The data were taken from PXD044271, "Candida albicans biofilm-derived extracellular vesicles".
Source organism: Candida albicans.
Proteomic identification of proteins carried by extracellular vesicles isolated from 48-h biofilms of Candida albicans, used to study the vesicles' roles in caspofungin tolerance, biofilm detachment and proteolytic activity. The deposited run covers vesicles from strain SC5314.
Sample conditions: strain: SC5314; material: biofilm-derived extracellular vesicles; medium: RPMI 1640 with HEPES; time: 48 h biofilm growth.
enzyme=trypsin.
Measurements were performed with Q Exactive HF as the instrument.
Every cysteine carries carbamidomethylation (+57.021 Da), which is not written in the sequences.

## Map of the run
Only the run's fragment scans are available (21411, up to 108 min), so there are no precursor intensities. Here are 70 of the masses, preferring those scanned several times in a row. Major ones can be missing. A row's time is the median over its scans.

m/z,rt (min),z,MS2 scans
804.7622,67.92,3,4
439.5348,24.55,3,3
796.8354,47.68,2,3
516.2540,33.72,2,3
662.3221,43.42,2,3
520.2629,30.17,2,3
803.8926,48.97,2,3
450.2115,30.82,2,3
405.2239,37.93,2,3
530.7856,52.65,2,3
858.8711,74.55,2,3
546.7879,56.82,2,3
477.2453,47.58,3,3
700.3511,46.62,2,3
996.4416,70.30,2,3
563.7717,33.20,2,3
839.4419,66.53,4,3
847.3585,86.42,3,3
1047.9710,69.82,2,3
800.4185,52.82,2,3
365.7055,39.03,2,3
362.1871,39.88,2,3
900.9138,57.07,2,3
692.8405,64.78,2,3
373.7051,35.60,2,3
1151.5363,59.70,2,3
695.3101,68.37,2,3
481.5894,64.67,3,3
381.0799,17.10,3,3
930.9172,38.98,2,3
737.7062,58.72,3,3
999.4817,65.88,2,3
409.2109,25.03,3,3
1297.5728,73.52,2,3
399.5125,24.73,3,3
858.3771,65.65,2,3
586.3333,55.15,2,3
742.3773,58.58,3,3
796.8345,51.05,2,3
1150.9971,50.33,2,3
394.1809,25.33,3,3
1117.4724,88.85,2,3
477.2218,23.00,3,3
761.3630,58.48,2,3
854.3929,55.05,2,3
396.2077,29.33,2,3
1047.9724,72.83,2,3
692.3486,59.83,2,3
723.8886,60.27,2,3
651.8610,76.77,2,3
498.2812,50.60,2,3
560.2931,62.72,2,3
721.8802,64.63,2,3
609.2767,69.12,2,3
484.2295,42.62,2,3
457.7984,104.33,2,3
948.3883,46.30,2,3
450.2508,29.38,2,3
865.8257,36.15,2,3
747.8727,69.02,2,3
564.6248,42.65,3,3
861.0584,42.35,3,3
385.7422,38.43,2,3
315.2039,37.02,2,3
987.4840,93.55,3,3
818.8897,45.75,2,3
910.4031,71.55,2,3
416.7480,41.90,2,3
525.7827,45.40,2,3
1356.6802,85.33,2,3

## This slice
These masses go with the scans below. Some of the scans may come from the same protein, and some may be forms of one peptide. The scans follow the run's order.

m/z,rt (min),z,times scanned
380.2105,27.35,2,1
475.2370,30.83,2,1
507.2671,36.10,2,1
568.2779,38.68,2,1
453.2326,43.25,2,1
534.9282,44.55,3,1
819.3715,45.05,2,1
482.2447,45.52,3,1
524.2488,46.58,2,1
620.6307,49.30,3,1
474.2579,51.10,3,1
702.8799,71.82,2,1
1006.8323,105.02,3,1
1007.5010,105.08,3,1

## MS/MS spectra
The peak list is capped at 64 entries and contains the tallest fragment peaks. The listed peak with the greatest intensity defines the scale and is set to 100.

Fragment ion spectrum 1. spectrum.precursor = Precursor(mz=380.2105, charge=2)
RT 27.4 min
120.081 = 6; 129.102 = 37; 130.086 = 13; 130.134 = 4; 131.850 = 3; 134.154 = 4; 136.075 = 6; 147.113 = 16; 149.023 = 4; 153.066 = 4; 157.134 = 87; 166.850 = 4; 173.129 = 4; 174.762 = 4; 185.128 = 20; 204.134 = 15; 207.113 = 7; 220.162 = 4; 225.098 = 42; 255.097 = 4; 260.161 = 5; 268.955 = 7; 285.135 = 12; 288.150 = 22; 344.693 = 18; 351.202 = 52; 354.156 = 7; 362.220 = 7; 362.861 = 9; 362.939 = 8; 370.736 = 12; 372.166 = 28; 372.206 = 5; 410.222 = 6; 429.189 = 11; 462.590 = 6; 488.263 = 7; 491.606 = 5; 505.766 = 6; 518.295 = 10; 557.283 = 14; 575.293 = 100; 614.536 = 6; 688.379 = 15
Assignments:
147.113: y1
204.134: y2
351.202: y3
488.263: y4
575.293: y5
288.150: y5 2+
688.379: y6
344.693: y6 2+
185.128: b2
129.102: y1-H2O
130.086: y1-NH3
557.283: y5-H2O
157.134: a2
225.098: int. SH
285.135: int. HF
354.156: int. SHF-H2O
372.166: int. SHF
429.189: int. SHFG
120.081: immonium F
Rank 1: ALSHFGK, near certain
Protein: Cytochrome b-c1 complex subunit 10, mitochondrial (QCR10, A0A1D8PDP8)

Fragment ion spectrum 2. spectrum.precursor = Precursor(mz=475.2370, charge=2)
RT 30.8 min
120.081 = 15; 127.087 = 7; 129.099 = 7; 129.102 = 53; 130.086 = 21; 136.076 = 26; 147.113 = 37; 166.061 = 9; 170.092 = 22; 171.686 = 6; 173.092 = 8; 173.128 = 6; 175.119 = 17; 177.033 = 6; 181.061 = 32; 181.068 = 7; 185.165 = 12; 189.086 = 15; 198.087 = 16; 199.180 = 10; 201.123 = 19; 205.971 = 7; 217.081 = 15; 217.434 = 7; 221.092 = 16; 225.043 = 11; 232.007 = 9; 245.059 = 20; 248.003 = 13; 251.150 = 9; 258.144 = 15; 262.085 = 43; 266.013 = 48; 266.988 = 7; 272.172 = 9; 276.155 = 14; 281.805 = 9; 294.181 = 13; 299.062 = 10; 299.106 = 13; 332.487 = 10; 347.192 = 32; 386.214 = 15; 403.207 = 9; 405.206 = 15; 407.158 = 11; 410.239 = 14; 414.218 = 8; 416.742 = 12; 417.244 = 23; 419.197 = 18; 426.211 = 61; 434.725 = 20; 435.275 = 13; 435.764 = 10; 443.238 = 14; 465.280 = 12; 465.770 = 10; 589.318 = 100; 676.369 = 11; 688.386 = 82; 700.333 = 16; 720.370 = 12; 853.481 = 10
Assignments:
147.113: y1
276.155: y2
347.192: y3
589.318: y5
688.386: y6
262.085: b2
129.102: y1-H2O
130.086: y1-NH3
258.144: y2-H2O
198.087: b2-CH4SO
245.059: b2-NH3
410.239: b4-CH4SO
443.238: precursor-CH4SO 2+
Rank 1: NM(ox)VLEAEK, near certain
Protein: Cystathionine beta-synthase (CYS4, Q59T95)

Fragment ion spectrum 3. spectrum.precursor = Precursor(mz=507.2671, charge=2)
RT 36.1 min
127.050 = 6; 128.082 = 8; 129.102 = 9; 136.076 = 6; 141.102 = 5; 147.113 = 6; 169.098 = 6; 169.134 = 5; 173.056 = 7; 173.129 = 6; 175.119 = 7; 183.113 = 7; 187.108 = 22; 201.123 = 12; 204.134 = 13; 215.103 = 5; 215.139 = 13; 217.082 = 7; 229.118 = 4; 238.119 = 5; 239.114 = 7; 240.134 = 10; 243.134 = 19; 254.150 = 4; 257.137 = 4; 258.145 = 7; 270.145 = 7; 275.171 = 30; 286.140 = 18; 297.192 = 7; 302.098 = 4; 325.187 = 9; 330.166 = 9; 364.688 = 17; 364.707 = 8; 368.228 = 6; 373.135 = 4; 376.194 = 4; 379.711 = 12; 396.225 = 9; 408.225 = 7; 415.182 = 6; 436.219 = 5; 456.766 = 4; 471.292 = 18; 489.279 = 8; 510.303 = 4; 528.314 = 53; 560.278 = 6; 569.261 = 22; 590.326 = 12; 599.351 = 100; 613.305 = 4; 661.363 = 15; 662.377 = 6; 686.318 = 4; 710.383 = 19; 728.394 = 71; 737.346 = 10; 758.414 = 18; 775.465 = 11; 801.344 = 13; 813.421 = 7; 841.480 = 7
Assignments:
147.113: y1
204.134: y2
275.171: y3
471.292: y5
528.314: y6
599.351: y7
728.394: y8
841.480: y9
173.056: b2
286.140: b3
415.182: b4
129.102: y1-H2O
187.108: y2-NH3
710.383: y8-H2O
258.145: a3
201.123: int. DI-CO
215.139: int. IE-CO
229.118: int. DI
243.134: int. IE
254.150: int. GPV
325.187: int. AGPV
Rank 1: GDIEAGPVAGK, near certain
Protein: Pleiotropic ABC efflux transporter of multiple drugs CDR1 (CDR1, Q5ANA3) (or a close relative)

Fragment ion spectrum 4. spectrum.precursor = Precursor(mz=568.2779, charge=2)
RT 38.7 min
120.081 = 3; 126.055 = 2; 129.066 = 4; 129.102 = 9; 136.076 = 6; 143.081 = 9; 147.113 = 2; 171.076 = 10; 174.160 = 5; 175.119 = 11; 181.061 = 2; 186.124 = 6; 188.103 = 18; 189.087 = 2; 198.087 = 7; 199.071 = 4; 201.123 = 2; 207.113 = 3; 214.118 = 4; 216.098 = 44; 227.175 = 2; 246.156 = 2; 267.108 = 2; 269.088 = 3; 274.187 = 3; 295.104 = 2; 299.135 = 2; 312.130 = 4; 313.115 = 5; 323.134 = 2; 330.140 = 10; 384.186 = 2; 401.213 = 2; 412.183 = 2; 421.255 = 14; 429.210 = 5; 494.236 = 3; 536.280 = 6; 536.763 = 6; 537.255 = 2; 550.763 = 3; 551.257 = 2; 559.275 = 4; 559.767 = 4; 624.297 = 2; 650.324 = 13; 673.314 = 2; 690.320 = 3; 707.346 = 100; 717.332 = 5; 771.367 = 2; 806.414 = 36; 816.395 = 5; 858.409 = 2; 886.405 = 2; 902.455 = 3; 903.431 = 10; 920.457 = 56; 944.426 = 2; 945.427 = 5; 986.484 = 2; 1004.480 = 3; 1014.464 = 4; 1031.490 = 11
Assignments:
175.119: y1
274.187: y2
421.255: y3
536.280: y4
650.324: y5
707.346: y6
806.414: y7
920.457: y8
216.098: b2
330.140: b3
429.210: b4
690.320: y6-NH3
902.455: y8-H2O
903.431: y8-NH3
1004.480: y9-NH3
198.087: b2-H2O
199.071: b2-NH3
312.130: b3-H2O
313.115: b3-NH3
412.183: b4-NH3
188.103: a2
401.213: a4
559.275: precursor-H2O 2+
559.767: precursor-NH3 2+
186.124: int. NV-CO
214.118: int. NV
120.081: immonium F
Rank 1: NTNVGNDFVR, near certain
Protein: Pleiotropic ABC efflux transporter of multiple drugs CDR1 (CDR1, Q5ANA3) (or a close relative)

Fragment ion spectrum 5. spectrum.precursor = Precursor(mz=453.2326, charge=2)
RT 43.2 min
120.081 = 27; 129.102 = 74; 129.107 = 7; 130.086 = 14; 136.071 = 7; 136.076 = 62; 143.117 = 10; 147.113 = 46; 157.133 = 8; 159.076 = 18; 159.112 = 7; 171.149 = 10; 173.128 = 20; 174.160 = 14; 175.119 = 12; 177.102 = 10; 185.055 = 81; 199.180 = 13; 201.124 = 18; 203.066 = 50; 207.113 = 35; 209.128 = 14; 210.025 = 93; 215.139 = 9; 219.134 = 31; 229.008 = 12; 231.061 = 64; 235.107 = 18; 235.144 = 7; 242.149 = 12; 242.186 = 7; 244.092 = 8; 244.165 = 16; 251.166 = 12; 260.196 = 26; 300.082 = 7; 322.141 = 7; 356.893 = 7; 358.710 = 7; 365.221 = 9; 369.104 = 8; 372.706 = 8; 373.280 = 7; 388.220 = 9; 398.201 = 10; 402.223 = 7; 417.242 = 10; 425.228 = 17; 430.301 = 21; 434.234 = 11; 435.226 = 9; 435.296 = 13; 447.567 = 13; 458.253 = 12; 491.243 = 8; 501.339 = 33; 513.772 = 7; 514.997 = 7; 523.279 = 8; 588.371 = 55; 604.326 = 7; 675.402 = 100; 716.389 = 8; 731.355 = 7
Assignments:
147.113: y1
260.196: y2
373.280: y3
430.301: y4
501.339: y5
588.371: y6
675.402: y7
231.061: b2
129.102: y1-H2O
130.086: y1-NH3
242.186: y2-H2O
300.082: b3-H2O
203.066: a2
242.149: int. AGL
Rank 1: DDSSAGLLK, near certain
Protein: Pleiotropic ABC efflux transporter of multiple drugs CDR1 (CDR1, Q5ANA3)

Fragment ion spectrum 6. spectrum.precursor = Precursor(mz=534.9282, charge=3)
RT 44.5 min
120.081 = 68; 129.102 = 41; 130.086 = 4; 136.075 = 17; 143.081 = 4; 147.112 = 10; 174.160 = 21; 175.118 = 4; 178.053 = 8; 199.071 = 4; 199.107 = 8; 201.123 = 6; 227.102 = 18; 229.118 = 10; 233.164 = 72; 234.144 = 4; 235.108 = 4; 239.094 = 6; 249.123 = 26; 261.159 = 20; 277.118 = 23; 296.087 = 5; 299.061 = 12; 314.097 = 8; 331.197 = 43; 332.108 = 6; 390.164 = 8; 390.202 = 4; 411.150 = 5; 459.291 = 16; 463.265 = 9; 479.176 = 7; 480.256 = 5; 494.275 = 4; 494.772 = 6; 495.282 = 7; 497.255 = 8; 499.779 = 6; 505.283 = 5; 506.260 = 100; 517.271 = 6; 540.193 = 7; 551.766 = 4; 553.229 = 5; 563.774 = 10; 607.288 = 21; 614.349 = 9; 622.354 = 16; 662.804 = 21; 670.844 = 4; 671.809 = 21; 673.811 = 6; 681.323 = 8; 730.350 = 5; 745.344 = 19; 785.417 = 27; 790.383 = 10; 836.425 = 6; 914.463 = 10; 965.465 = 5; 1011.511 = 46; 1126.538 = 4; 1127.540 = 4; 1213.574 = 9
Assignments:
147.112: y1
234.144: y2
331.197: y3
459.291: y4
622.354: y5
785.417: y6
914.463: y7
1011.511: y8
506.260: y8 2+
1126.538: y9
563.774: y9 2+
1213.574: y10
607.288: y10 2+
671.809: y11 2+
745.344: y12 2+
261.159: b2
390.202: b3
129.102: y1-H2O
130.086: y1-NH3
497.255: y8-H2O 2+
662.804: y11-H2O 2+
233.164: a2
199.107: int. PE-CO
227.102: int. PE
249.123: int. FE-CO
277.118: int. FE
314.097: int. ESD-H2O
332.108: int. ESD
390.164: int. PEY
479.176: int. FESD
553.229: int. PEYY
681.323: int. PEYYK
120.081: immonium F
136.075: immonium Y
1127.540: y9 M+1
Rank 1: LFESDPEYYKPSK, near certain
Protein: Pleiotropic ABC efflux transporter of multiple drugs CDR1 (CDR1, Q5ANA3)

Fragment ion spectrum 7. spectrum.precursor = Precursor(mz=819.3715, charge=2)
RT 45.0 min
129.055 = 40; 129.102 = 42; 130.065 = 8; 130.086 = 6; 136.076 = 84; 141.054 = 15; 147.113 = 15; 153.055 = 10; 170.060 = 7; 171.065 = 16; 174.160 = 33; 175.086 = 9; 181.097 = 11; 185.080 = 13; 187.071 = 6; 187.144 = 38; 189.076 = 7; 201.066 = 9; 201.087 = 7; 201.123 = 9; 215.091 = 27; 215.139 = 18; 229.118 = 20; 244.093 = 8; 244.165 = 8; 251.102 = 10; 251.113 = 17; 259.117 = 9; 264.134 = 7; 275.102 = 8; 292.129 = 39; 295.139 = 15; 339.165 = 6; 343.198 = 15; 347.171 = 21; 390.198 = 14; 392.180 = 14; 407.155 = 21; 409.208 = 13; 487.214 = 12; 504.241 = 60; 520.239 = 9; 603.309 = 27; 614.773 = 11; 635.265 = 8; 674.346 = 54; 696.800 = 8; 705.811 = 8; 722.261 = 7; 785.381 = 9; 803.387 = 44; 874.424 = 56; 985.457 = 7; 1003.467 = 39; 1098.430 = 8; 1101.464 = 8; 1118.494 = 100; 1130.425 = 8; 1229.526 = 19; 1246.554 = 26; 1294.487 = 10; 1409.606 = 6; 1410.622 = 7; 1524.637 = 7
Assignments:
147.113: y1
390.198: y3
504.241: y4
603.309: y5
674.346: y6
803.387: y7
874.424: y8
1003.467: y9
1118.494: y10
1246.554: y11
1409.606: y12
1524.637: y13
229.118: b2
392.180: b3
520.239: b4
635.265: b5
129.102: y1-H2O
130.086: y1-NH3
487.214: y4-NH3
785.381: y7-H2O
985.457: y9-H2O
1101.464: y10-NH3
1229.526: y11-NH3
614.773: y11-H2O 2+
696.800: y12-NH3 2+
201.123: a2
201.087: int. EA
244.093: int. QD
264.134: int. YQ-CO
292.129: int. YQ
407.155: int. DYQ
136.076: immonium Y
Rank 1: LDYQDEAEAVNNEK, near certain
Protein: Pleiotropic ABC efflux transporter of multiple drugs CDR1 (CDR1, Q5ANA3) (or a close relative)

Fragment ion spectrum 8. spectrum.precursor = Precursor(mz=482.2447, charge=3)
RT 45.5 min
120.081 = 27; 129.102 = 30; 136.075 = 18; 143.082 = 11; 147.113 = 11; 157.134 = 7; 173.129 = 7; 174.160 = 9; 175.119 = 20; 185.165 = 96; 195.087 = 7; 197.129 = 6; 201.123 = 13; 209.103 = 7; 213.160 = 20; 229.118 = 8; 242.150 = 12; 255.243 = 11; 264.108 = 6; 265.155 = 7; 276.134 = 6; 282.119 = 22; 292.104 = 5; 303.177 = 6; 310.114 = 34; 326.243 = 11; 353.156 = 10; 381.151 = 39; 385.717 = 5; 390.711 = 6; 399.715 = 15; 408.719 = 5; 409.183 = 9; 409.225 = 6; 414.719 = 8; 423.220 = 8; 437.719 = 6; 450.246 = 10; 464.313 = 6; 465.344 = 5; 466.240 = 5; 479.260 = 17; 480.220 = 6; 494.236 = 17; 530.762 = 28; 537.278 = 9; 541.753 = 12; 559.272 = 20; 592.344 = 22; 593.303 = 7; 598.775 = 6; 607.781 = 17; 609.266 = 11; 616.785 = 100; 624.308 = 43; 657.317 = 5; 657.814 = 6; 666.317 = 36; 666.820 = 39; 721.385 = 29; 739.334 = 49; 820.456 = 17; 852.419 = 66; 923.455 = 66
Assignments:
175.119: y1
303.177: y2
450.246: y3
537.278: y4
624.308: y5
739.334: y6
852.419: y7
923.455: y8
530.762: y9 2+
559.272: y10 2+
616.785: y11 2+
666.317: y12 2+
213.160: b2
593.303: b6
607.781: y11-H2O 2+
657.317: y12-H2O 2+
185.165: a2
195.087: int. GH
201.123: int. LD-CO
209.103: int. HA
229.118: int. LD
276.134: int. FQ
310.114: int. N(deam)GH
381.151: int. N(deam)GHA
409.183: int. VN(deam)GH
120.081: immonium F
657.814: y12-H2O 2+ M+1
666.820: y12 2+ M+1
Rank 1: LVN(deam)GHALDSSFQR, near certain
Protein: Pleiotropic ABC efflux transporter of multiple drugs CDR1 (CDR1, Q5ANA3) (or a close relative)

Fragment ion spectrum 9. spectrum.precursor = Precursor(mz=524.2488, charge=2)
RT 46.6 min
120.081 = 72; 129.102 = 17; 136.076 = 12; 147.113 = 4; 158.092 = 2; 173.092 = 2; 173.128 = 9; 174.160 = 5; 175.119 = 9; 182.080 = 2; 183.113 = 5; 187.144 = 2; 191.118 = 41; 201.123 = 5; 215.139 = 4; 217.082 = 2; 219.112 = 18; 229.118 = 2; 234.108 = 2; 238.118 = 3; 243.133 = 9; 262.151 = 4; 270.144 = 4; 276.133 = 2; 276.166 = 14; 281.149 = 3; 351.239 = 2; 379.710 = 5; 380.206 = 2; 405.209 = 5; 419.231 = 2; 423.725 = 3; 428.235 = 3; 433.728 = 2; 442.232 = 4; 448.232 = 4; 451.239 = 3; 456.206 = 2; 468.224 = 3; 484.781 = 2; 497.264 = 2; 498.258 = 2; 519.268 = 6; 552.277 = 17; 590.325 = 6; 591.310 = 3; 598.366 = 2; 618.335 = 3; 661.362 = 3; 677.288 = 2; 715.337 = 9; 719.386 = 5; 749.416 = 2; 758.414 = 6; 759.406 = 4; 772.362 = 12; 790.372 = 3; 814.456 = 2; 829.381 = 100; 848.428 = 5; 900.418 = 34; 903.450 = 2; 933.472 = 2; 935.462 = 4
Assignments:
175.119: y1
276.166: y2
405.209: y3
552.277: y4
715.337: y5
772.362: y6
829.381: y7
900.418: y8
219.112: b2
276.133: b3
158.092: y1-NH3
191.118: a2
120.081: immonium F
136.076: immonium Y
Rank 1: FAGGYFETR, near certain
Protein: Pleiotropic ABC efflux transporter of multiple drugs CDR1 (CDR1, Q5ANA3)

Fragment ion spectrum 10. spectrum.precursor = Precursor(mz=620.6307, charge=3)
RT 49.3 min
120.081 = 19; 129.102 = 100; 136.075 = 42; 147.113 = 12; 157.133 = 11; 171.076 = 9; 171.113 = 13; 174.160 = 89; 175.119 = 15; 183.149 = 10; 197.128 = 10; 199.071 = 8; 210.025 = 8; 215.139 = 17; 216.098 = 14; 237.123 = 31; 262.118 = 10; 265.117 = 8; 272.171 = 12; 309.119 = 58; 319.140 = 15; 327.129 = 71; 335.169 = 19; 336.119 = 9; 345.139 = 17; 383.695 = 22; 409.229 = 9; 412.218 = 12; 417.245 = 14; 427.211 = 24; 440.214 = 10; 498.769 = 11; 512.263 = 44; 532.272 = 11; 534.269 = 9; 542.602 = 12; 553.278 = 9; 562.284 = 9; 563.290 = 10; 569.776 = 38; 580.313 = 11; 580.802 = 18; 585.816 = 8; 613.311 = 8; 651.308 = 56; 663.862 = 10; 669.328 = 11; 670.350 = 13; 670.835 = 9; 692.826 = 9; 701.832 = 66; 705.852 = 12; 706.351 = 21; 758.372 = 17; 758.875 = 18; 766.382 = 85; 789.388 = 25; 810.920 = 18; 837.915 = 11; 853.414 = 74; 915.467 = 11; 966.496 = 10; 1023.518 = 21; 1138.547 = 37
Assignments:
175.119: y1
417.245: y3
532.272: y4
669.328: y5
335.169: y5 2+
766.382: y6
383.695: y6 2+
853.414: y7
427.211: y7 2+
966.496: y8
1023.518: y9
512.263: y9 2+
1138.547: y10
569.776: y10 2+
651.308: y11 2+
701.832: y12 2+
758.372: y13 2+
345.139: b3
692.826: y12-H2O 2+
199.071: b2-H2O
327.129: b3-H2O
440.214: b4-H2O
171.113: int. GL
197.128: int. IT-H2O
215.139: int. IT
216.098: int. SQ
237.123: int. TY-CO
265.117: int. TY
336.119: int. YDG
136.075: immonium Y
758.875: y13 2+ M+1
Rank 1: ESQITYDGLSPHDIER, near certain
Protein: Pleiotropic ABC efflux transporter of multiple drugs CDR1 (CDR1, Q5ANA3) (or a close relative)

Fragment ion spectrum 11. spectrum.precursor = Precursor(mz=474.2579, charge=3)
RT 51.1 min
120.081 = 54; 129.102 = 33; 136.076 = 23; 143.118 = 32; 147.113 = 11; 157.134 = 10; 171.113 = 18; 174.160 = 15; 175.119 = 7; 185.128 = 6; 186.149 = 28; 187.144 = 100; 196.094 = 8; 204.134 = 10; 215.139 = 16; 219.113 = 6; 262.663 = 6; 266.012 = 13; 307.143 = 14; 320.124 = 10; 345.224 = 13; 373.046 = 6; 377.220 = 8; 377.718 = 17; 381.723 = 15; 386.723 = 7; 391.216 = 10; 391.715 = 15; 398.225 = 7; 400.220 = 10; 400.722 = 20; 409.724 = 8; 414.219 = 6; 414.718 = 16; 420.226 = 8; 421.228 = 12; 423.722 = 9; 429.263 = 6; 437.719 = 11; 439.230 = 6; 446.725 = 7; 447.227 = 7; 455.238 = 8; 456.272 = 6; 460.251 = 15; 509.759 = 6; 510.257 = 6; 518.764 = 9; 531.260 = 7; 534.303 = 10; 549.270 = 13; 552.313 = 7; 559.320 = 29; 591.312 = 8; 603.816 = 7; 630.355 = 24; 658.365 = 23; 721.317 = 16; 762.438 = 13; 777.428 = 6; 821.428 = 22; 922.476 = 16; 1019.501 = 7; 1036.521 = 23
Assignments:
147.113: y1
204.134: y2
658.365: y6
821.428: y7
922.476: y8
1036.521: y9
518.764: y9 2+
603.816: y11 2+
215.139: b2
129.102: y1-H2O
1019.501: y9-NH3
509.759: y9-H2O 2+
187.144: a2
455.238: int. GFHI
120.081: immonium F
136.076: immonium Y
510.257: y9-H2O 2+ M+1
Rank 1: TIAVNTYGFHIGK, near certain
Protein: Pleiotropic ABC efflux transporter of multiple drugs CDR1 (CDR1, Q5ANA3) (or a close relative)
Probably co-isolated: SLHTLFGDELCK [z=3] - y2 307.143, y3 420.226, b4 439.230, y4 549.270, b5 552.313, y6 721.317

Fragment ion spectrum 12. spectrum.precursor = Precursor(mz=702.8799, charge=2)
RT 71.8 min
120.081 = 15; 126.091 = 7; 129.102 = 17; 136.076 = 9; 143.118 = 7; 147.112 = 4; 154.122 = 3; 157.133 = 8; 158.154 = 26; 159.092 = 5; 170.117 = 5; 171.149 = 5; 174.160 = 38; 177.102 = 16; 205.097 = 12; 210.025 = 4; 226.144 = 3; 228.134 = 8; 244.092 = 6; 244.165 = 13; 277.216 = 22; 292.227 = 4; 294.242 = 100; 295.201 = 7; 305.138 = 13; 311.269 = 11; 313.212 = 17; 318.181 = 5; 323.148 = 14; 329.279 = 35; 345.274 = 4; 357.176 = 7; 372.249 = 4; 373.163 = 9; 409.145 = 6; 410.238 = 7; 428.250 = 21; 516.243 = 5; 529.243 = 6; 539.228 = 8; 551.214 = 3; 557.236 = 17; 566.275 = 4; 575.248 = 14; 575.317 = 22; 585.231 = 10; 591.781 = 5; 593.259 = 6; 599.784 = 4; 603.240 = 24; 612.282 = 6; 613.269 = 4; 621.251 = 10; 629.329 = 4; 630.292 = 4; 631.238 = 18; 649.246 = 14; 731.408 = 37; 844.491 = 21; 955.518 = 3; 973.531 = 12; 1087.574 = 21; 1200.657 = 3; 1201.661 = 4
Assignments:
147.112: y1
244.165: y2
428.250: y4
575.317: y5
731.408: y7
844.491: y8
973.531: y9
1087.574: y10
1200.657: y11
205.097: b2
318.181: b3
129.102: y1-H2O
410.238: y4-H2O
955.518: y9-H2O
177.102: a2
357.176: int. LNE
120.081: immonium F
1201.661: y11 M+1
Rank 1: GFLNELGVFPSPK, near certain
Protein: Dolichyl-diphosphooligosaccharide--protein glycosyltransferase subunit WBP1 (WBP1, A0A1D8PF22)

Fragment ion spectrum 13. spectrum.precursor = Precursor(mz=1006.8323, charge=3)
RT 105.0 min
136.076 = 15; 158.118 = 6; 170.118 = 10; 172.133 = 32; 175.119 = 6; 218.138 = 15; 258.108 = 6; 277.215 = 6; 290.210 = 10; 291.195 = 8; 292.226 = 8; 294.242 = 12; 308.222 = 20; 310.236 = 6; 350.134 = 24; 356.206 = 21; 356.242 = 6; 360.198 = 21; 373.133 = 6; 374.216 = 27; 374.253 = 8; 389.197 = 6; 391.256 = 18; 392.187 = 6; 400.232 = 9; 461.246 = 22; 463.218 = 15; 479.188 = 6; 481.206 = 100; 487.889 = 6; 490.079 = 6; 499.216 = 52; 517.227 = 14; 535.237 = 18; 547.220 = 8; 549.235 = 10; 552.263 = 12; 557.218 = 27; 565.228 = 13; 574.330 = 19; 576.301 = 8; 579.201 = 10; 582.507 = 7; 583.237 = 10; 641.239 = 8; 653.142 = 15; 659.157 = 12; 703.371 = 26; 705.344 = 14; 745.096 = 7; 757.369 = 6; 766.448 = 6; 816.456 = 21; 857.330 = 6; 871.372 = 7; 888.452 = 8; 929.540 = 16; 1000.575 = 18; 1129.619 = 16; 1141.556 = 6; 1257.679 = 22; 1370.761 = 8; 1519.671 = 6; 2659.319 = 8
Assignments:
175.119: y1
360.198: y3
461.246: y4
574.330: y5
703.371: y6
816.456: y7
929.540: y8
1000.575: y9
1129.619: y10
1257.679: y11
1370.761: y12
350.134: b3
463.218: b4
576.301: b5
705.344: b6
1519.671: b14
258.108: int. GAE
373.133: int. DGAE
136.076: immonium Y
Rank 1: DAYILELDEVDDGAEIQEALLEITGQR, near certain
Protein: Dithiol glutaredoxin (TTR1, Q5ABB1)

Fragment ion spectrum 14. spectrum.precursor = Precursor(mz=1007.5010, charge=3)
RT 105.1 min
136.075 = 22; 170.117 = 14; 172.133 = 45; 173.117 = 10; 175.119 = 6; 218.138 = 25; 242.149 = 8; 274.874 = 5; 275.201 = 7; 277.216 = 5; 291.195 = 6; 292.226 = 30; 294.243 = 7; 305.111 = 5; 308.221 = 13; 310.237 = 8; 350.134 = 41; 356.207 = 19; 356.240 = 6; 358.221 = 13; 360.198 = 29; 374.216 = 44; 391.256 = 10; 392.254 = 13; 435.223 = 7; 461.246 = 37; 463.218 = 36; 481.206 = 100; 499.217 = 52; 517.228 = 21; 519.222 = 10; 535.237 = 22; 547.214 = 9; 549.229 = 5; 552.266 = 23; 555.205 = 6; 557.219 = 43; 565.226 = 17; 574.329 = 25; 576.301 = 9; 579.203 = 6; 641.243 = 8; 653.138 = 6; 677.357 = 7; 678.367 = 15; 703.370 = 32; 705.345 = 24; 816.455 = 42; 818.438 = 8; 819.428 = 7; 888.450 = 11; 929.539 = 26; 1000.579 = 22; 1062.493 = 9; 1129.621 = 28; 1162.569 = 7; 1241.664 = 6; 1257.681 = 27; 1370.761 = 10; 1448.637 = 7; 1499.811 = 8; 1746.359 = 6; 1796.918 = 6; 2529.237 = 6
Assignments:
175.119: y1
360.198: y3
461.246: y4
574.329: y5
703.370: y6
816.455: y7
929.539: y8
1000.579: y9
1129.621: y10
1257.681: y11
1370.761: y12
1499.811: y13
350.134: b3
463.218: b4
576.301: b5
705.345: b6
1062.493: b9
1448.637: b13
435.223: a4
136.075: immonium Y
Rank 1: DAYILELDEVDDGAEIQEALLEITGQR picked at isotope +2, near certain
Protein: Dithiol glutaredoxin (TTR1, Q5ABB1)

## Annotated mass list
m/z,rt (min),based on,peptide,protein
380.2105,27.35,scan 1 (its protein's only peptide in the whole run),ALSHFGK,QCR10 (rests on one peptide)
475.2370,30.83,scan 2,NM(ox)VLEAEK,CYS4
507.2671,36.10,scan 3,GDIEAGPVAGK,CDR1 (or a close relative)
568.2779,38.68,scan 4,NTNVGNDFVR,CDR1 (or a close relative)
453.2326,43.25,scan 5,DDSSAGLLK,CDR1
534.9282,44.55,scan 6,LFESDPEYYKPSK,CDR1
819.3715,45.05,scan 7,LDYQDEAEAVNNEK,CDR1 (or a close relative)
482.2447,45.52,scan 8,LVN(deam)GHALDSSFQR,CDR1 (or a close relative)
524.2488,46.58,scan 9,FAGGYFETR,CDR1
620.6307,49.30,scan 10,ESQITYDGLSPHDIER,CDR1 (or a close relative)
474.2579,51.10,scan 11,TIAVNTYGFHIGK,CDR1 (or a close relative)
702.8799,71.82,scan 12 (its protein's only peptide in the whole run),GFLNELGVFPSPK,WBP1 (rests on one peptide)
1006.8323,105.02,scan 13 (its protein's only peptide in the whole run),DAYILELDEVDDGAEIQEALLEITGQR,TTR1 (rests on one peptide)
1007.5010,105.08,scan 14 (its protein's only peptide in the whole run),DAYILELDEVDDGAEIQEALLEITGQR picked at isotope +2,TTR1 (rests on one peptide)

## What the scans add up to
- Scans 3, 4, 5, 6, 7, 8, 9, 10 and 11: 9 peptides of Pleiotropic ABC efflux transporter of multiple drugs CDR1 (CDR1, Q5ANA3). These scans cover residues 57-65, 108-120, 199-227, 292-301, 816-840, 923-935 and 1428-1436 of its 1501 residues. 6 of the peptides could also come from a close relative.